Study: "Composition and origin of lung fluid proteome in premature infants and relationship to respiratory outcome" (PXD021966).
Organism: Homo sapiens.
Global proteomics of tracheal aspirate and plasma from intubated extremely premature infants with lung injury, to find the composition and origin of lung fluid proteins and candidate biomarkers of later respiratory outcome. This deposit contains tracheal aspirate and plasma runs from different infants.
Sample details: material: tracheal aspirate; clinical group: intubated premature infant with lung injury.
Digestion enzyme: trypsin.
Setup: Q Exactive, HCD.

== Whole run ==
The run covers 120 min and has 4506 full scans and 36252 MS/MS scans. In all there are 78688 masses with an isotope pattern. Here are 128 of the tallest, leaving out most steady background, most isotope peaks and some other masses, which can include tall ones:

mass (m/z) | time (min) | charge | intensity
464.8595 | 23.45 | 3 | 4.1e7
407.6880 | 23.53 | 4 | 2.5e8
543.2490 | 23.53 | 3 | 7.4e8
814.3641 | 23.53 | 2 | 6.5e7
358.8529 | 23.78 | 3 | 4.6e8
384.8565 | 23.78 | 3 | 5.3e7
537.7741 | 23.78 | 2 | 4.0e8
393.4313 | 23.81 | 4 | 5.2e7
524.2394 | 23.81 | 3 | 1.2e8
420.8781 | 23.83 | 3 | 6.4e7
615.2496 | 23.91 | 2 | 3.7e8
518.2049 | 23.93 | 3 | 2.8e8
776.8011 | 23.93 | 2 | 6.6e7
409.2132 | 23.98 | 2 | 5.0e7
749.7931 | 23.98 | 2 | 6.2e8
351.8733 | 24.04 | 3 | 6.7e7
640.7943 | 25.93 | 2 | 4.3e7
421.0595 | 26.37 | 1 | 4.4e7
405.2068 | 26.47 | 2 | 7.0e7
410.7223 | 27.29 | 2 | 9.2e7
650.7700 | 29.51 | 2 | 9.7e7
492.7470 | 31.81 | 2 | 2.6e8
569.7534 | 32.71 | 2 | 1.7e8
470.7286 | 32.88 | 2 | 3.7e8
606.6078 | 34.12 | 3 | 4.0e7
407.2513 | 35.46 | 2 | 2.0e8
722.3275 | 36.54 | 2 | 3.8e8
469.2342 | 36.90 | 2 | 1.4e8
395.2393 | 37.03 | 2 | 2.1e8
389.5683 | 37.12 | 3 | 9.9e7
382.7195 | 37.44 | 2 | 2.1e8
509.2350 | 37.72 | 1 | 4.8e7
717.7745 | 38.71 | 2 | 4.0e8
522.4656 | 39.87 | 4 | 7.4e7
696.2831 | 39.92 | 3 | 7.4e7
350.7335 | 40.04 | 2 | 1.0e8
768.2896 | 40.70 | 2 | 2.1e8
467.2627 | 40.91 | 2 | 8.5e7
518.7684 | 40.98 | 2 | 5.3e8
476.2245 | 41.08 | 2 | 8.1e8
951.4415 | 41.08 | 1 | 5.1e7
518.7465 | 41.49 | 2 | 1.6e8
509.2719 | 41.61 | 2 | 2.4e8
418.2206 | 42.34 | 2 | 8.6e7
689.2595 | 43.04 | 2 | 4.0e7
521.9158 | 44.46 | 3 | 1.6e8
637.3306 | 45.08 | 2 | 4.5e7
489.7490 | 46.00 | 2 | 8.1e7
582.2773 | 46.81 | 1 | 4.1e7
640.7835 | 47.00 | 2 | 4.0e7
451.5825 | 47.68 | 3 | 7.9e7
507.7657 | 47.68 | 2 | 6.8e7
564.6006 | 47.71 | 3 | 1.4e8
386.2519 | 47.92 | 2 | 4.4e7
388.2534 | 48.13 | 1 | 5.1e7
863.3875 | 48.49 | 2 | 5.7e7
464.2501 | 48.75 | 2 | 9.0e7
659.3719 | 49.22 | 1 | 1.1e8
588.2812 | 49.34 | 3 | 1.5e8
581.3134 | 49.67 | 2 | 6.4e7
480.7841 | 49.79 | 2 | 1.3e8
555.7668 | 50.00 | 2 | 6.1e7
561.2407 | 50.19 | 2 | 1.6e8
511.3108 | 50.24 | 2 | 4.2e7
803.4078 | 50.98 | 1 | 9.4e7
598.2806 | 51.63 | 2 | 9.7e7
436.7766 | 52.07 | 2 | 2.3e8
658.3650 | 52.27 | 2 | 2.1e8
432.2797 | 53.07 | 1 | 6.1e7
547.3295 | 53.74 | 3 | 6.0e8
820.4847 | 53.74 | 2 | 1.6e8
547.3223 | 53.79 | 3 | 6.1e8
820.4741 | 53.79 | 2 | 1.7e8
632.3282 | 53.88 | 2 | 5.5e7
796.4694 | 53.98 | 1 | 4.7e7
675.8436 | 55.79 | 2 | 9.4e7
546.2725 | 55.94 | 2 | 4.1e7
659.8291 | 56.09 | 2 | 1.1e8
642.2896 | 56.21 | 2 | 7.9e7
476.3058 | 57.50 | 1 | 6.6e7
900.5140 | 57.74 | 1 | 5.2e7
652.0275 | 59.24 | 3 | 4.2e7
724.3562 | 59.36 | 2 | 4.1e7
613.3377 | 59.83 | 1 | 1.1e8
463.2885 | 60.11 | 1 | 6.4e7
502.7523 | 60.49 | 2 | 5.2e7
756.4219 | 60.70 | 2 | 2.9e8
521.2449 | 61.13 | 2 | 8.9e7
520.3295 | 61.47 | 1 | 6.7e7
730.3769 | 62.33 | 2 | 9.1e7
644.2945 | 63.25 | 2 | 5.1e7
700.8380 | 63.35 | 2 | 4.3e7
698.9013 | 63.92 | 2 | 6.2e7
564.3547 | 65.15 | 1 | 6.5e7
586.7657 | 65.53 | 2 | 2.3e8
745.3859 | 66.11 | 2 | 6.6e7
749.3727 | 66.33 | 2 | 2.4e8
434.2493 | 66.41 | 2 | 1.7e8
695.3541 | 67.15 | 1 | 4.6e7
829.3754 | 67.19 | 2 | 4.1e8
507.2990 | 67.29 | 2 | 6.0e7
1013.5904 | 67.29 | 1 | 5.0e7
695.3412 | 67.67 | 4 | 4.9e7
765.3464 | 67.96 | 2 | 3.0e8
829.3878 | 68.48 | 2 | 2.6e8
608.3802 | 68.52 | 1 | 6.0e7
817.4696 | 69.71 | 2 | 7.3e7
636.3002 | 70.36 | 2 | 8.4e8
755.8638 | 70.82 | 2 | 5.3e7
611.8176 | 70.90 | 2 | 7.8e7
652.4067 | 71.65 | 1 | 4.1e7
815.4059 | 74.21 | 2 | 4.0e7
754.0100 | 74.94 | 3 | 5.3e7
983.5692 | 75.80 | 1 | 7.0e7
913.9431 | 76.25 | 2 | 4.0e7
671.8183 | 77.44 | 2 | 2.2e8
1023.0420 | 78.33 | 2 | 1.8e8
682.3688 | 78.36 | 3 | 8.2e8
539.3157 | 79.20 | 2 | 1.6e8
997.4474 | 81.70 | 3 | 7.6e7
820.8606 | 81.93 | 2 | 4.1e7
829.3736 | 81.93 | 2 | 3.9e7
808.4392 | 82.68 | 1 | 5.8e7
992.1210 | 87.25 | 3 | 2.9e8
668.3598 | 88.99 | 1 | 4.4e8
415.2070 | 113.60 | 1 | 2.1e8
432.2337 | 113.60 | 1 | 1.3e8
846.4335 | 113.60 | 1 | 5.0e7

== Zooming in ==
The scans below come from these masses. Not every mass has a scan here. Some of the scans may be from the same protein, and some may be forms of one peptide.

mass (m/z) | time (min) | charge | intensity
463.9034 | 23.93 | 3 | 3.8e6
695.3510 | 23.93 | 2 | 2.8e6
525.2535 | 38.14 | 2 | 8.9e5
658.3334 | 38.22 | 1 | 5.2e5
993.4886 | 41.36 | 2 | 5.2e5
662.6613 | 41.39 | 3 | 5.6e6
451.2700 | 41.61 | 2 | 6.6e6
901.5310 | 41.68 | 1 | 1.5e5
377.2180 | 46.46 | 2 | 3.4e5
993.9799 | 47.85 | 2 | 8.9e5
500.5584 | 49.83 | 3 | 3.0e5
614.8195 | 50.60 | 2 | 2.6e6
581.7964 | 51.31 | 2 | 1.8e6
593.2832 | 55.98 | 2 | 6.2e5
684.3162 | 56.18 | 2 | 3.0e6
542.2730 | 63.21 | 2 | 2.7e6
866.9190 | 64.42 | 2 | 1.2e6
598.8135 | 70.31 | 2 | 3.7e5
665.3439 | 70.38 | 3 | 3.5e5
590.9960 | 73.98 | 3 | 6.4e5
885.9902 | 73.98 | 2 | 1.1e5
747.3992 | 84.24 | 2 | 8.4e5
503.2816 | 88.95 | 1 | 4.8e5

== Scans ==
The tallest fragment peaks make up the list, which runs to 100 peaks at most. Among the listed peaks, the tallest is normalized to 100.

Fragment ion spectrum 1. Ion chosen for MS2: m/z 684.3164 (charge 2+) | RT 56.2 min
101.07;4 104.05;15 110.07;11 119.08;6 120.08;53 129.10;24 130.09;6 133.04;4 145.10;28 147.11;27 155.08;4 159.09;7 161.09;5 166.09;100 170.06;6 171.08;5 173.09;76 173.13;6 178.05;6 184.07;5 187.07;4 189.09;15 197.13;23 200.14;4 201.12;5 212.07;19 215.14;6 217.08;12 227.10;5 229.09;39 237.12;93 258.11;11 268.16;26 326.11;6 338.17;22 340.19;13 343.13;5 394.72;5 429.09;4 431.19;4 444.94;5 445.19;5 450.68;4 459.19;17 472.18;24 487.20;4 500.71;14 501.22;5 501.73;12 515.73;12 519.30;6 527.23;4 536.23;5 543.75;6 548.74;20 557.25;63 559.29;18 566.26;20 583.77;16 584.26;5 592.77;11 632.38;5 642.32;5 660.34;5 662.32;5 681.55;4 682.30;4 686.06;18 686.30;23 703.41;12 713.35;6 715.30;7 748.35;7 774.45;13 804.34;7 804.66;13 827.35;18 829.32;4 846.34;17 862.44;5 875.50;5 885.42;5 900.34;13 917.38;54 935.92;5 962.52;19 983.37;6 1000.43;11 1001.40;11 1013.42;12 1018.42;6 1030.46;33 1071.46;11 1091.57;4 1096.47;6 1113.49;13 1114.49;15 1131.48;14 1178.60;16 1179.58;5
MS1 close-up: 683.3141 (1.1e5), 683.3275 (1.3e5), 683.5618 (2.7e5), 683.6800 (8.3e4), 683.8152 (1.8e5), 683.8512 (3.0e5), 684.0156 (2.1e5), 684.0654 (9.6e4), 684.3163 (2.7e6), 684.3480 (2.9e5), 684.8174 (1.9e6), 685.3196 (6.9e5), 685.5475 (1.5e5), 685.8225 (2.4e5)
Assigned peaks:
166.09 y1
237.12 y2
173.09 TA internal
557.25 b10-H2O++
917.38 b8
120.08 imm. F
229.09 b2
1030.46 b9
145.10 TA-CO internal
472.18 b4
197.13 LT-H2O internal
338.17 y3
566.26 b10++
212.07 b2-NH3
459.19 b8++
846.34 b7
1114.49 b10-NH3
104.05 imm. M
1113.49 b10-H2O
900.34 b8-NH3
1013.42 b9-NH3
515.73 b9++
592.77 b11-H2O++
715.30 b6
215.14 LT internal
326.11 b3-NH3
343.13 b3
450.68 b8-NH3++
155.08 TA-H2O internal
Sequence: NNNEKDMALTAF
Reliability: 99%

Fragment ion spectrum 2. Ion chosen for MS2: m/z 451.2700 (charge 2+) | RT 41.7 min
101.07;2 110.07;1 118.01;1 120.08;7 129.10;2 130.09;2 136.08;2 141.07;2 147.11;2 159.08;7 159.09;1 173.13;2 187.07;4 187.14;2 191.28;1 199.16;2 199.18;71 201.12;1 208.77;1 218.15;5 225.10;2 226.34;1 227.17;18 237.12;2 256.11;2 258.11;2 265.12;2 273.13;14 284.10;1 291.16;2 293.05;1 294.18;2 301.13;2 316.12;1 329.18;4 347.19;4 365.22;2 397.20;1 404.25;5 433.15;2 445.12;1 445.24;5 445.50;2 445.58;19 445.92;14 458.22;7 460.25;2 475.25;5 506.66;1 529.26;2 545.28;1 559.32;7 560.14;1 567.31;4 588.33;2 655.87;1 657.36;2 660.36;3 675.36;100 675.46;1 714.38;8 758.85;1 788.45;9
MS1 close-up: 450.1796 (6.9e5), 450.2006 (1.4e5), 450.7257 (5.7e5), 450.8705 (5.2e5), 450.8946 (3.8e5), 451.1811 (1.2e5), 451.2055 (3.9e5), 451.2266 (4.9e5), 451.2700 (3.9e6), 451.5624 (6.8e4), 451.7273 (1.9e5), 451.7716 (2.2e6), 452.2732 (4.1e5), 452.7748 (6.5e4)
Assigned peaks:
675.36 y6
199.18 a2
227.17 b2
788.45 y7
458.22 y4-NH3
475.25 y4
218.15 y2
347.19 y3
329.18 y3-H2O
147.11 y1
129.10 y1-H2O
588.33 y5
258.11 QE internal
101.07 imm. Q
130.09 y1-NH3
657.36 y6-H2O
201.12 y2-NH3
Sequence: LISLQEAK
Reliability: 99%

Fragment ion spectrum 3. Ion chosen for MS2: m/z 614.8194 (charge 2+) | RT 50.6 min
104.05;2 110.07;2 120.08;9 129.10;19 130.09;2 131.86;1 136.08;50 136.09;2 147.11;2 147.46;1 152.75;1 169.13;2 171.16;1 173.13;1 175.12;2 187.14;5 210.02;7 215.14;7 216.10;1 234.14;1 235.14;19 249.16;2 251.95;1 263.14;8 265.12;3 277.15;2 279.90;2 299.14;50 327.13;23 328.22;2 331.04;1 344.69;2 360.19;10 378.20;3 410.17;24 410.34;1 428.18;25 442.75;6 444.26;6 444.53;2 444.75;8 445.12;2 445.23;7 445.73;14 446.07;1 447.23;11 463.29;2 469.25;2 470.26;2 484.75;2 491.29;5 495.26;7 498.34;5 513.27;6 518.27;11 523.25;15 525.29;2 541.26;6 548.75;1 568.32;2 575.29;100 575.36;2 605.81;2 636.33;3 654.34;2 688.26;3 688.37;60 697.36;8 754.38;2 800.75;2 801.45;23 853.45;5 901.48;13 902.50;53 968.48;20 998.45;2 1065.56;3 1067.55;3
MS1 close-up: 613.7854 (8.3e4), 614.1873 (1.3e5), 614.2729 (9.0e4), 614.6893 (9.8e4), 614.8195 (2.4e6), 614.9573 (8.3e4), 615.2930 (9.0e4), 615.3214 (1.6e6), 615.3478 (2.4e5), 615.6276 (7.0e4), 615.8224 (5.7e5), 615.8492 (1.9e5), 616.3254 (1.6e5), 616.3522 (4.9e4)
Assigned peaks:
575.29 y6
688.37 y7
902.50 y9
299.14 a2
136.08 imm. Y
428.18 b3
410.17 b3-H2O
801.45 y8
327.13 b2
523.25 b4-H2O
447.23 y4
518.27 y5
360.19 y3
215.14 TL internal
442.75 y9-H2O++
541.26 b4
513.27 a4
187.14 TL-CO internal
491.29 YTLI internal
636.33 b5-H2O
1065.56 y10
265.12 YT internal
378.20 YTL internal
175.12 y1
344.69 y7++
328.22 TLI internal
605.81 parent-H2O++
216.10 GAS internal
Sequence: YYTLIGASGQR
Reliability: 99%

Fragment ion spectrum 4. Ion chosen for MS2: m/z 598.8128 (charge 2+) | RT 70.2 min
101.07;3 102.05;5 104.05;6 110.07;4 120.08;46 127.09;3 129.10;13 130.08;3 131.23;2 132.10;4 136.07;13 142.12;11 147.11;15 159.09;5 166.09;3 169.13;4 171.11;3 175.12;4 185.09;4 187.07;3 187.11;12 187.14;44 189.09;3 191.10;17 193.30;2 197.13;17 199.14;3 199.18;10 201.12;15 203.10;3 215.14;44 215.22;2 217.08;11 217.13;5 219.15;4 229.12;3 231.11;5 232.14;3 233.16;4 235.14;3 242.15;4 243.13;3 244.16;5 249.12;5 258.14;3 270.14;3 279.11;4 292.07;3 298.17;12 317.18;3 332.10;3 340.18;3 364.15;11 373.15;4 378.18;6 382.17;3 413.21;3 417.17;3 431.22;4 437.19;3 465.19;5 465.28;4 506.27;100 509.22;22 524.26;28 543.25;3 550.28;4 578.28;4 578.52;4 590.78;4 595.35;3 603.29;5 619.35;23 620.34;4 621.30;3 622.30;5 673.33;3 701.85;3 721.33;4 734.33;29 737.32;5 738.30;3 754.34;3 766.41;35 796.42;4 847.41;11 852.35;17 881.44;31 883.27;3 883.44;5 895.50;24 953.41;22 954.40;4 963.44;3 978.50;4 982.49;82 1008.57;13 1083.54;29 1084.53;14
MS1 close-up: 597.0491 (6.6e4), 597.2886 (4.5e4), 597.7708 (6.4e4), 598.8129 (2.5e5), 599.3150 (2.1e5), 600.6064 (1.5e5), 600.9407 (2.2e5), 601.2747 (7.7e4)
Assigned peaks:
506.27 y4
982.49 y8
120.08 imm. F
187.14 a2
215.14 b2
766.41 y6
881.44 y7
1083.54 y9
619.35 y5
197.13 b2-H2O
298.17 b3-H2O
364.15 TDF internal
217.08 TD internal
465.19 TTDF internal
578.28 b5
175.12 y1
550.28 a5
185.09 PS internal
203.10 TT internal
189.09 TD-CO internal
Sequence: ITTDFIPSFR
Reliability: 99%

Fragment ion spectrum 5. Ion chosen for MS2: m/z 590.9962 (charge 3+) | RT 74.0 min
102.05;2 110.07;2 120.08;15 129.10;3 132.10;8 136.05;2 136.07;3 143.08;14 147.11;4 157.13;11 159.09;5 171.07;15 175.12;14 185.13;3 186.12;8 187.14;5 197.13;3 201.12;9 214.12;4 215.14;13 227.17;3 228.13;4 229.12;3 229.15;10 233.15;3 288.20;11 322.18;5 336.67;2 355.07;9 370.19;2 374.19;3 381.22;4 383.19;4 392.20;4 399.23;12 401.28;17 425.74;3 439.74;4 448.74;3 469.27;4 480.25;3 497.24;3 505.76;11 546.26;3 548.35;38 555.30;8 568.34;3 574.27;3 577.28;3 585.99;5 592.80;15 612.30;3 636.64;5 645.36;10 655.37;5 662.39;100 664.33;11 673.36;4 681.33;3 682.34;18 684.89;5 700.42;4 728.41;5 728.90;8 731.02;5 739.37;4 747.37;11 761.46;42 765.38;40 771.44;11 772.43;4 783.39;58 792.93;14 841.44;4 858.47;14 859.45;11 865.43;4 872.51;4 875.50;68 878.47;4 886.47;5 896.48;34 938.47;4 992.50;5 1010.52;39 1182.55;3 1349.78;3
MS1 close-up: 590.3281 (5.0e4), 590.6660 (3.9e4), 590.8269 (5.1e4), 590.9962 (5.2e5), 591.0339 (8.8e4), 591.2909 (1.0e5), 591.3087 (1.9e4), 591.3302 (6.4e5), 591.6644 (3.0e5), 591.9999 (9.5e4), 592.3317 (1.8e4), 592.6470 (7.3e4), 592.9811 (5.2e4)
Assigned peaks:
662.39 y5
875.50 y7
783.39 b7
761.46 y6
765.38 b7-H2O
1010.52 b9
548.35 y4
896.48 b8
682.34 b6
401.28 y3
120.08 imm. F
175.12 y1
858.47 y7-NH3
215.14 a2
399.23 b3
505.76 b9++
664.33 b6-H2O
288.20 y2
645.36 y5-NH3
555.30 b10++
186.12 NV-CO internal
992.50 b9-H2O
878.47 b8-H2O
214.12 NV internal
228.13 LN internal
381.22 b3-H2O
383.19 b7-H2O++
439.74 b8-H2O++
392.20 b7++
448.74 b8++
497.24 b9-NH3++
102.05 a1
Sequence: ELRPGETLNVNFLLR
Reliability: 99%

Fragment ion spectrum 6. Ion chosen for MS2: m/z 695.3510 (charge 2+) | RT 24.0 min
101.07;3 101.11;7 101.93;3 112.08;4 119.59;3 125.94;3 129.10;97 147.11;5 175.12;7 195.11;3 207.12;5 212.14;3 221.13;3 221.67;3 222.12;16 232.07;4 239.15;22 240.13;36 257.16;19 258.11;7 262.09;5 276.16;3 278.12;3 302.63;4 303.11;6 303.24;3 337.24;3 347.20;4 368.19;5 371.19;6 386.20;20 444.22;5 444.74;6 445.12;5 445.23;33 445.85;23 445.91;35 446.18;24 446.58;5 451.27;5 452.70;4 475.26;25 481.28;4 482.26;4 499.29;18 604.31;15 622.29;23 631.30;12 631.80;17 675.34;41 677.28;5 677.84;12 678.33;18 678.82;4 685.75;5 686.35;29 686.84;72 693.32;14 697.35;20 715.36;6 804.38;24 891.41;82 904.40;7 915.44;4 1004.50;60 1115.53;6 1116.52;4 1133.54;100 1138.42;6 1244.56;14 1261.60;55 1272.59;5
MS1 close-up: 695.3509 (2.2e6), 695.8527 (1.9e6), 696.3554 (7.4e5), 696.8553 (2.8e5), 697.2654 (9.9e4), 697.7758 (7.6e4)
Assigned peaks:
1133.54 y10
891.41 y8
686.84 parent-NH3++
1004.50 y9
1261.60 y11
675.34 y6
240.13 b2-NH3
686.35 parent-H2O++
475.26 y4
804.38 y7
622.29 y11-H2O++
239.15 b2-H2O
386.20 b3
697.35 b6-H2O
257.16 b2
499.29 b4
631.80 y11++ M+1
604.31 y5
1244.56 y11-NH3
631.30 y11++
101.11 a1
258.11 QE internal
175.12 y1
371.19 QEL internal
715.36 b6
1115.53 y10-H2O
368.19 b3-H2O
347.20 y3
482.26 b4-NH3
1116.52 y10-NH3
915.44 b8
481.28 b4-H2O
101.07 imm. Q
276.16 y2
Sequence: KQELSEAEQATR
Reliability: 99%

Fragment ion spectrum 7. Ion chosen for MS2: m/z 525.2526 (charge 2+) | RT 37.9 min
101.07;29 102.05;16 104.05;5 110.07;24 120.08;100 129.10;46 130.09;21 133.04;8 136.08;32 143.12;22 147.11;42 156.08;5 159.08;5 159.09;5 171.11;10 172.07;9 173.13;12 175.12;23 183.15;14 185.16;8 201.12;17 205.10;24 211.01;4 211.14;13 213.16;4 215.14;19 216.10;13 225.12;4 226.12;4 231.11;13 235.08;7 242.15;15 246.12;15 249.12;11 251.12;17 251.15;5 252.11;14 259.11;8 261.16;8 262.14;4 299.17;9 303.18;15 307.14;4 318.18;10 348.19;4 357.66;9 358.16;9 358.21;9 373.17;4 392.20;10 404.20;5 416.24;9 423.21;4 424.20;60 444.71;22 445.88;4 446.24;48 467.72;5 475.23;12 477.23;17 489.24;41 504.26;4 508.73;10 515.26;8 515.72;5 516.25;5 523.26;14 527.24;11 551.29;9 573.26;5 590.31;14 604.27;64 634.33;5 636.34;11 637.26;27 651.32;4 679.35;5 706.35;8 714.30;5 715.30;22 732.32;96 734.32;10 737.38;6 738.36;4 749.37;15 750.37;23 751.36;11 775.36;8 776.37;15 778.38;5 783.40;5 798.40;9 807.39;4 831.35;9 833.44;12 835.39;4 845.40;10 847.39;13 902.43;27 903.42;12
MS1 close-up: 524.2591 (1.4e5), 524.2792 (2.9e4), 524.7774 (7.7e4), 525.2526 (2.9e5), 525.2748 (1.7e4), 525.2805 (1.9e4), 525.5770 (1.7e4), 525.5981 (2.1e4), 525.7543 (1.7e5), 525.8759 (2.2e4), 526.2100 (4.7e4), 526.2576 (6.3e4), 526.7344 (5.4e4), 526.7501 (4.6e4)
Assigned peaks:
120.08 imm. F
732.32 y6
604.27 y5
446.24 b4
489.24 y4
101.07 imm. Q
902.43 y8
205.10 b2
175.12 y1
715.30 y6-NH3
102.05 imm. E
303.18 y2
318.18 b3
299.17 GIQ internal
357.66 y6-H2O++
516.25 parent-H2O++
423.21 y7++
Sequence: FGIQDGEQR
Reliability: 99%

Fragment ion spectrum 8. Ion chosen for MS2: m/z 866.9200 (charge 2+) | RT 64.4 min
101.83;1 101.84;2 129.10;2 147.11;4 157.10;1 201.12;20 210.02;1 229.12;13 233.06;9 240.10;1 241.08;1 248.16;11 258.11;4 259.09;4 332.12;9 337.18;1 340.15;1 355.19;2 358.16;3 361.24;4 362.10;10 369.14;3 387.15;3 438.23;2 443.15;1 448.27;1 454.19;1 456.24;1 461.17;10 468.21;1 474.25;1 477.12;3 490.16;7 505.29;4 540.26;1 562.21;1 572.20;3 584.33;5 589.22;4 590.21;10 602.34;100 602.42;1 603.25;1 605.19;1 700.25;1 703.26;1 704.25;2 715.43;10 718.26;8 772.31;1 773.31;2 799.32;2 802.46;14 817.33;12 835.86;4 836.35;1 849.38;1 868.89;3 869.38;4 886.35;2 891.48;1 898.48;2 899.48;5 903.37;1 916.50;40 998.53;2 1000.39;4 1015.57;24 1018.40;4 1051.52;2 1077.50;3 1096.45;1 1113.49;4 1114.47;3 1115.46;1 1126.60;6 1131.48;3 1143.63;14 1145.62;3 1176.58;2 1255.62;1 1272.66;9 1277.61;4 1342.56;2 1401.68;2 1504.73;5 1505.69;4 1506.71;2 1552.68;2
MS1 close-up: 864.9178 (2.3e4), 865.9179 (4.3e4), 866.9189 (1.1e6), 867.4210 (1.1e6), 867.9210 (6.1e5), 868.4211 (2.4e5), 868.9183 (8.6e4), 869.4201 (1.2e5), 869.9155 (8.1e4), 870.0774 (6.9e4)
Assigned peaks:
602.34 y6
916.50 y9
1015.57 y10
201.12 a2
1143.63 y11
802.46 y8
229.12 b2
817.33 b7
248.16 y2
461.17 b4
715.43 y7
590.21 b5
362.10 CEE internal
233.06 CE internal
1272.66 y12
332.12 b3
718.26 b6
490.16 CEEQ internal
1126.60 y11-NH3
899.48 y9-NH3
584.33 y6-H2O
1018.40 b9
258.11 EQ internal
147.11 y1
1000.39 b9-H2O
361.24 y3
1113.49 b10-H2O
259.09 EE internal
505.29 y5
387.15 EEQ internal
1114.47 b10-NH3
572.20 b5-H2O
369.14 EEQ-H2O internal
1131.48 b10
898.48 y9-H2O
998.53 y10-NH3
799.32 b7-H2O
355.19 SLPG internal
129.10 y1-H2O
456.24 PGSIT internal
240.10 EQ-H2O internal
448.27 y4
700.25 b6-H2O
562.21 a5
443.15 b4-H2O
241.08 EE-H2O internal
Sequence: DICEEQVNSLPGSITK
Reliability: 99%

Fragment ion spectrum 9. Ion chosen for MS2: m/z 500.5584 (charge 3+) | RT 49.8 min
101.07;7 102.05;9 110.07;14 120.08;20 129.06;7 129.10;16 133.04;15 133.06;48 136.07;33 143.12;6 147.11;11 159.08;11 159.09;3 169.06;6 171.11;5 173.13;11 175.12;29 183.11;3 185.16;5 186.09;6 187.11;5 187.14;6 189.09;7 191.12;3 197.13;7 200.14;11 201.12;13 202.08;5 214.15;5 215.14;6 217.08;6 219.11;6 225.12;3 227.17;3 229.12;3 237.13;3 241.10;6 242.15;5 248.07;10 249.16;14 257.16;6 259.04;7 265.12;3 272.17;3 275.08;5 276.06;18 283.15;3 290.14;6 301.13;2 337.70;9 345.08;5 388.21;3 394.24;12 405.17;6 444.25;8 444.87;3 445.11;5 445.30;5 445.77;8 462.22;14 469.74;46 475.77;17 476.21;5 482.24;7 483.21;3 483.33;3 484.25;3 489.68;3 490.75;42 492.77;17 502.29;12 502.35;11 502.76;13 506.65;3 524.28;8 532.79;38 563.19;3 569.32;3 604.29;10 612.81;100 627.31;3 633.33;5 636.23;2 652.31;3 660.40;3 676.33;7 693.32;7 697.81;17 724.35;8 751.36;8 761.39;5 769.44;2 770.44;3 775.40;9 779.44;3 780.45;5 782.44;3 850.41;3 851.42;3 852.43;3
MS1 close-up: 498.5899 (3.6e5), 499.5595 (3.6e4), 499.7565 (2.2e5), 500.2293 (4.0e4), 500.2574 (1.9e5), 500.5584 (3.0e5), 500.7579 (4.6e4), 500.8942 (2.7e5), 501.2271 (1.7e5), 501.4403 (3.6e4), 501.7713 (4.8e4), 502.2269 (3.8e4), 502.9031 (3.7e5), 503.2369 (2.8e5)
Assigned peaks:
612.81 y9++
532.79 y8++
136.07 imm. Y
175.12 y1
276.06 b2
475.77 y7++
133.04 imm. C(cam)
462.22 y10+++
394.24 y6++
604.29 y9-NH3++
248.07 a2
337.70 y5++
102.05 imm. E
524.28 y8-NH3++
Sequence: DC(+57.02)C(+57.02)NYITELRR
Reliability: 99%

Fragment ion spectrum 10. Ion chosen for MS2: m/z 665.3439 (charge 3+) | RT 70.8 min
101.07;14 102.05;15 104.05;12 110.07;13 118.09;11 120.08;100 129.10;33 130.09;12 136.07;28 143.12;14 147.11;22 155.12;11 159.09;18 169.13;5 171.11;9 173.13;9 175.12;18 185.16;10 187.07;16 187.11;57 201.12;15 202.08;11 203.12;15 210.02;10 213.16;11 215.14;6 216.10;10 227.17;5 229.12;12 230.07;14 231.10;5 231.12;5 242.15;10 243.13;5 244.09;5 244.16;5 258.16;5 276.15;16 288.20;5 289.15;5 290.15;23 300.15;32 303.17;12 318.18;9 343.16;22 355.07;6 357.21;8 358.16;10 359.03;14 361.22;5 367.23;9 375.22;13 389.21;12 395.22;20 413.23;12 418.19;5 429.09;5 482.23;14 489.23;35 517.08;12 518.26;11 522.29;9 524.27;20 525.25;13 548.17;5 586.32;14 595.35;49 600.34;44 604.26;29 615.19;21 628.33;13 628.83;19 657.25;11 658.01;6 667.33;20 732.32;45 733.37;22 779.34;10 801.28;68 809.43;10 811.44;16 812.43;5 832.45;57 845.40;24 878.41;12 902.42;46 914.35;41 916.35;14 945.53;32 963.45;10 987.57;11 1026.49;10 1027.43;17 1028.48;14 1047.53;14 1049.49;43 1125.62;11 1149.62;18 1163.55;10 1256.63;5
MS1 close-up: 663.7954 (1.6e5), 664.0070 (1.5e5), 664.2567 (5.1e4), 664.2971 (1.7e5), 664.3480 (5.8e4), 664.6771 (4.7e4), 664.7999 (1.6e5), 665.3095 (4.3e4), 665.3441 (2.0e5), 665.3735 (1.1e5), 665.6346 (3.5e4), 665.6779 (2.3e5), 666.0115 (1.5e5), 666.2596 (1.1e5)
Compared with scan 7, this peptide measures about 944.52 Da heavier. Recurring here: that scan's y1, y2, y4, y5, y6 and y8. Moved by the same mass: that scan's b2 to 1149.62 (b11 here).
Assigned peaks:
120.08 imm. F
832.45 b8
902.42 y8
732.32 y6
1049.49 y9
489.23 y4
945.53 b9
604.26 y5
845.40 y7
1149.62 b11
175.12 y1
102.05 imm. E
101.07 imm. Q
586.32 b6
525.25 y9++
303.17 y2
318.18 AFV internal
357.21 b3
Sequence: KVEGTAFVIFGIQDGEQR
Reliability: 99%

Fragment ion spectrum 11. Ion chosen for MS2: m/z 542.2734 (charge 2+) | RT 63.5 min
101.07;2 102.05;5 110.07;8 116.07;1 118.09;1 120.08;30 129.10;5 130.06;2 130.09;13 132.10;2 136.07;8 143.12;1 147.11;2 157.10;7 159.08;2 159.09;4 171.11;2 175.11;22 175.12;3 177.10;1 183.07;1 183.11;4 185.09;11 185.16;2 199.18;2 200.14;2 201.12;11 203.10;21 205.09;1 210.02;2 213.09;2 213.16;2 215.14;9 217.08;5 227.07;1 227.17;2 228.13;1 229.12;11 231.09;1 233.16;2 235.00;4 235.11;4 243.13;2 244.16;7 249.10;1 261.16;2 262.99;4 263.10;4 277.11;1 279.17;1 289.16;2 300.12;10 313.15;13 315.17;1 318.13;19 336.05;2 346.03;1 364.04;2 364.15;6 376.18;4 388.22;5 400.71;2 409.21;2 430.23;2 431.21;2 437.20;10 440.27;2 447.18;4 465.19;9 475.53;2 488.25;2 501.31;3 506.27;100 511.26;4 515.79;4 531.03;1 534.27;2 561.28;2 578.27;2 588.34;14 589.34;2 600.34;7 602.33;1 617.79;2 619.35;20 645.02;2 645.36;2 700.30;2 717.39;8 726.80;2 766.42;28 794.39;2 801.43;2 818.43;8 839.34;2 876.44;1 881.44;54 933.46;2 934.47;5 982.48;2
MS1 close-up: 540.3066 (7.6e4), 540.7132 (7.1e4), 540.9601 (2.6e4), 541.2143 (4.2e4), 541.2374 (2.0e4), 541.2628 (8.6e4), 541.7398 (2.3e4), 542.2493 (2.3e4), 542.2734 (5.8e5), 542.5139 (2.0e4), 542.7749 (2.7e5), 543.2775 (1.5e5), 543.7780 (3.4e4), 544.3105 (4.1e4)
Compared with scan 4, this peptide measures about 113.08 Da lighter. The peaks in common include scan 4's y1, y4, y5, y6 and y7. Shifted by that mass: that scan's b5 to 465.19 (b4 here).
Assigned peaks:
506.27 y4
881.44 y7
120.08 imm. F
766.42 y6
175.11 a2
203.10 b2
619.35 y5
318.13 b3
185.09 b2-H2O
300.12 b3-H2O
437.20 a4
465.19 b4
364.15 TDF internal
217.08 TD internal
376.18 DFI internal
235.11 SF internal
263.10 DF internal
447.18 b4-H2O
175.12 y1
488.25 y4-H2O
578.27 b5
233.16 FI-CO internal
261.16 FI internal
409.21 y3
602.33 y5-NH3
Sequence: TTDFIPSFR
Reliability: 99%

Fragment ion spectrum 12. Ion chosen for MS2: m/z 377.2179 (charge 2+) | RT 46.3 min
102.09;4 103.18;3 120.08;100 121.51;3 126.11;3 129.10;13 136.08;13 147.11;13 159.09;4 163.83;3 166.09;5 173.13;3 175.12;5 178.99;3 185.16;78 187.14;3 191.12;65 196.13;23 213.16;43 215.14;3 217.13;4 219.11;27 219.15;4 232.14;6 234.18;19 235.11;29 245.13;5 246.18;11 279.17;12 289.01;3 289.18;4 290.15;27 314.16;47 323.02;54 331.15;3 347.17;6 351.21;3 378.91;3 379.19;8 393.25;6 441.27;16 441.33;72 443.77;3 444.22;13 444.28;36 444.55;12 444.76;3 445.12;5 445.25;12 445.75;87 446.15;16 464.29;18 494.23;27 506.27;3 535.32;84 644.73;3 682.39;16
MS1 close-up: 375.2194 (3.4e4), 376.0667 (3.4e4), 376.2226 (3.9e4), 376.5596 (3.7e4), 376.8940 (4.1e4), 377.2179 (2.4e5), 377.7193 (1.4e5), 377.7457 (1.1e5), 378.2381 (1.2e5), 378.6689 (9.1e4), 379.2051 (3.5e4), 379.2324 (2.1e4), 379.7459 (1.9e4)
Assigned peaks:
120.08 imm. F
535.32 y5
191.12 a2
219.11 b2
290.15 b3
464.29 y4
682.39 y6
147.11 y1
129.10 y1-H2O
246.18 y2
393.25 y3
Sequence: AFAAFVK
Reliability: 99%

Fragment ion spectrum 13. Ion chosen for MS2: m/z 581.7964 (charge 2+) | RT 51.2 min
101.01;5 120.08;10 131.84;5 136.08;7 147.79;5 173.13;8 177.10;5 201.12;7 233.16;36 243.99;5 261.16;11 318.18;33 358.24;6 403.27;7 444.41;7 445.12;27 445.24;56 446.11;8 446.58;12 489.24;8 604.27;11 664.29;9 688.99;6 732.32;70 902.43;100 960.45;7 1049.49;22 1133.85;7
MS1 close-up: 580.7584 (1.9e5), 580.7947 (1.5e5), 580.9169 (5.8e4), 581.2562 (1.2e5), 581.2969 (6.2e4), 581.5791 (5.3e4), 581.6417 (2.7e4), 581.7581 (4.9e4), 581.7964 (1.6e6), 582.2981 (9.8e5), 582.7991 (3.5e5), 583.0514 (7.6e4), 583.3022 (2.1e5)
Compared with scan 7, this peptide measures about 113.09 Da heavier. Shared peaks include scan 7's y4, y5, y6 and y8. Moved by the same mass: that scan's b2 to 318.18 (b3 here).
Assigned peaks:
902.43 y8
732.32 y6
233.16 a2
318.18 b3
1049.49 y9
604.27 y5
261.16 b2
120.08 imm. F
489.24 y4
Sequence: IFGIQDGEQR
Reliability: 99%

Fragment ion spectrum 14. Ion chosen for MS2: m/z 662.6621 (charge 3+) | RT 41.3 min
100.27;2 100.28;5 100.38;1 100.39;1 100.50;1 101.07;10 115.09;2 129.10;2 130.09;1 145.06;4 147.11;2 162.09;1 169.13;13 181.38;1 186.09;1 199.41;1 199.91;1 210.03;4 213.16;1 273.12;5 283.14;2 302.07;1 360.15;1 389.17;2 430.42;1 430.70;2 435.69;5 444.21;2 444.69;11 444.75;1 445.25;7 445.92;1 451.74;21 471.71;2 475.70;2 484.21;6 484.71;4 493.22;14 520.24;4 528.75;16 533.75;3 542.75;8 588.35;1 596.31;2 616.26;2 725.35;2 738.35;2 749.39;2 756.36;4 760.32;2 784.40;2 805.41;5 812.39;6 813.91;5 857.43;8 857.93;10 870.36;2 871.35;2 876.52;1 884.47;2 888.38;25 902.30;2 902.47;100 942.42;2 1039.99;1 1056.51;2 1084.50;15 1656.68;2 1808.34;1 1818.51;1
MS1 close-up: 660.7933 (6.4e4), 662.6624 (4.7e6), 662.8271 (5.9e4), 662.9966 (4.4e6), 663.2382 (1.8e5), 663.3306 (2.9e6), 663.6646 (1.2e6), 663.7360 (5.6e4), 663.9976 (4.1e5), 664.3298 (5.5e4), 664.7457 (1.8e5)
Assigned peaks:
902.47 y8
888.38 b8
451.74 y8++
1084.50 b10
493.22 b9++
444.69 b8++
101.07 imm. Q
857.93 y15++ M+1
542.75 b10++
857.43 y15++
484.21 b9-H2O++
435.69 b8-H2O++
273.12 b3
805.41 y7
813.91 y14++
484.71 b9-NH3++
145.06 b2
533.75 b10-H2O++
760.32 b7
749.39 y13++
884.47 y8-H2O
1056.51 a10
283.14 PGQ internal
147.11 y1
129.10 y1-H2O
871.35 b8-NH3
360.15 b4
186.09 GQ internal
130.09 y1-NH3
Sequence: SGQSEDRQPVPGQQMTLK
Reliability: 99%

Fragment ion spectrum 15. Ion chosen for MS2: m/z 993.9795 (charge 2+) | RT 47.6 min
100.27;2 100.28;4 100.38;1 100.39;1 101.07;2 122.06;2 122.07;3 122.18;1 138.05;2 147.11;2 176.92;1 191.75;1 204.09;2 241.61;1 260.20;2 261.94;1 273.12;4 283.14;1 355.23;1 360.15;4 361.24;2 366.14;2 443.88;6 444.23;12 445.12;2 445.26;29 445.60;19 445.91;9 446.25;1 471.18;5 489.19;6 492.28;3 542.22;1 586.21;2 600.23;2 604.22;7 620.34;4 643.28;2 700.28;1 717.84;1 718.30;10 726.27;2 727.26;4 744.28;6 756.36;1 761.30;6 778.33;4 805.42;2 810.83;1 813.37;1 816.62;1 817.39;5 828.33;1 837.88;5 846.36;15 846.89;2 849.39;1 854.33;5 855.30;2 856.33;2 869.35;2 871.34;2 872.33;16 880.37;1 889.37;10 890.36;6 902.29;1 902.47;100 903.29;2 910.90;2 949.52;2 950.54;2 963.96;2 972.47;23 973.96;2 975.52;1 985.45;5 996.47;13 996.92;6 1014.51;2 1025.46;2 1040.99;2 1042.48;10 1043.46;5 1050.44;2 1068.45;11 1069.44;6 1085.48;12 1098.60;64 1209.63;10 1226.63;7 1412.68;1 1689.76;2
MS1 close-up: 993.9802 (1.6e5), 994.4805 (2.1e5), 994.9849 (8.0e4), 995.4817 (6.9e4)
Against scan 14, this peptide measures about 0.98 Da heavier. Shared peaks include scan 14's b3, b4, y1, y7 and y8. Moved by the same mass: that scan's b7 to 761.30, b8 to 889.37, b10 to 1085.48.
Assigned peaks:
902.47 y8
1098.60 y10
872.33 b8-NH3
1085.48 b10
1068.45 b10-NH3
1209.63 y11-NH3
889.37 b8
604.22 b6
1226.63 y11
489.19 b5
744.28 b7-NH3
761.30 b7
985.45 parent-NH3++
471.18 b5-H2O
620.34 y5
273.12 b3
360.15 b4
492.28 y4
871.34 b8-H2O
260.20 y2
361.24 y3
147.11 y1
101.07 imm. Q
805.42 y7
586.21 b6-H2O
283.14 PGQ internal
Sequence: SGQSEDR(+0.98)QPVPGQQMTLK
Reliability: 90%

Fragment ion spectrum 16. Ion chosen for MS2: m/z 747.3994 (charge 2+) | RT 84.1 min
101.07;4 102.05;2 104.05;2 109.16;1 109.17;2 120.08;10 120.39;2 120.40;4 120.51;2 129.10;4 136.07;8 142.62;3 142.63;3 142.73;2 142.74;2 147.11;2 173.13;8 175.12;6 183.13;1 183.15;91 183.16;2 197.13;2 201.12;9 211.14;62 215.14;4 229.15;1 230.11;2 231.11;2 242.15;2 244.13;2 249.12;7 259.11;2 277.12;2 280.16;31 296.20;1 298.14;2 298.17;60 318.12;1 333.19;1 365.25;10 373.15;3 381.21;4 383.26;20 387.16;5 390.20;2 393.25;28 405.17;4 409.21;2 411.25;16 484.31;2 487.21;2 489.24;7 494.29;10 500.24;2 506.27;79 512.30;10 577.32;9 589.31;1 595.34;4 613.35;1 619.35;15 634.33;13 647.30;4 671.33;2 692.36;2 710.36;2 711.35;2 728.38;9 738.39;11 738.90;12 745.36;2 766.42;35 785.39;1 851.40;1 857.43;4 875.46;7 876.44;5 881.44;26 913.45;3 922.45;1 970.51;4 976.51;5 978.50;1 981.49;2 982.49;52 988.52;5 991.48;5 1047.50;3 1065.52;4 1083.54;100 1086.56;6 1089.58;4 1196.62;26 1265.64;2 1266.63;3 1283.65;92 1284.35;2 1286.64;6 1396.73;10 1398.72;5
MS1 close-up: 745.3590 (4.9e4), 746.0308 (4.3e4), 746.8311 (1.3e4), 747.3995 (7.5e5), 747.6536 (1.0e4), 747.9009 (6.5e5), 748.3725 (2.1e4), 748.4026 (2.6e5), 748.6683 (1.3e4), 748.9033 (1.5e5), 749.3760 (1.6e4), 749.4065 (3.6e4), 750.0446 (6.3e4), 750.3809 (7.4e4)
Against scan 4, the neutral mass is about 297.17 Da heavier. Recurring here: scan 4's y1, y4, y5, y6, y7, y8 and y9. Shifted by that mass: that scan's b2 to 512.30 (b5 here).
Assigned peaks:
1083.54 y9
1283.65 y11
183.15 a2
506.27 y4
211.14 b2
298.17 b3
982.49 y8
766.42 y6
280.16 b3-H2O
393.25 b4-H2O
881.44 y7
1196.62 y10
383.26 a4
411.25 b4
619.35 y5
738.90 parent-H2O++ M+1
738.39 parent-H2O++
494.29 b5-H2O
512.30 b5
1396.73 y12
120.08 imm. F
728.38 b7
201.12 LS internal
173.13 LS-CO internal
489.24 y4-NH3
175.12 y1
988.52 b9
857.43 b8-H2O
1065.52 y9-H2O
595.34 b6-H2O
970.51 b9-H2O
215.14 IT internal
1266.63 y11-NH3
710.36 b7-H2O
484.31 a5
197.13 IT-H2O internal
1265.64 y11-H2O
409.21 y3
613.35 b6
Sequence: PLSITTDFIPSFR
Reliability: 99%

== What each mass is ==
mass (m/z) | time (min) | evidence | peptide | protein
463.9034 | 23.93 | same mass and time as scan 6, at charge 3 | KQELSEAEQATR | C3
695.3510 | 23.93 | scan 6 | KQELSEAEQATR | C3
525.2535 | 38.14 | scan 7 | FGIQDGEQR | C3
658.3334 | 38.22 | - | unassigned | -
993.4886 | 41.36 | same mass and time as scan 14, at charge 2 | SGQSEDRQPVPGQQMTLK | C3
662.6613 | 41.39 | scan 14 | SGQSEDRQPVPGQQMTLK | C3
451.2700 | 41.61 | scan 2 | LISLQEAK | C3
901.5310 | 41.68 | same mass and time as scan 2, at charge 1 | LISLQEAK | C3
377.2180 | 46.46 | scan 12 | AFAAFVK | C3
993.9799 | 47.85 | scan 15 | SGQSEDR(+0.98)QPVPGQQMTLK | C3
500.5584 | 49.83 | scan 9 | DC(+57.02)C(+57.02)NYITELRR | C3
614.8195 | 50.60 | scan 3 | YYTLIGASGQR | C3
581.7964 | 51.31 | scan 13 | IFGIQDGEQR | C3
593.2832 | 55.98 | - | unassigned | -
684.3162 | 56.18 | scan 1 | NNNEKDMALTAF | C3
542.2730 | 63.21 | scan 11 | TTDFIPSFR | C3
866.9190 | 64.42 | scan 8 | DICEEQVNSLPGSITK | C3
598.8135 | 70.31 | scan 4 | ITTDFIPSFR | C3
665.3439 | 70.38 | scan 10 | KVEGTAFVIFGIQDGEQR | C3
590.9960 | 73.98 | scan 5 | ELRPGETLNVNFLLR | C3
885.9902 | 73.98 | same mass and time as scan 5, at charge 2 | ELRPGETLNVNFLLR | C3
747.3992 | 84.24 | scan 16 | PLSITTDFIPSFR | C3
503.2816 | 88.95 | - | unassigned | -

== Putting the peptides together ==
- Scans 1, 2, 3, 4, 5, 6, 7, 8, 9, 10, 11, 12, 13, 14, 15 and 16: 15 peptides of Complement C3 (C3, P01024). These scans cover residues 264-281, 428-439, 464-478, 518-530, 534-544, 567-584, 726-736, 1065-1071, 1135-1146 and 1148-1171 of its 1663 residues.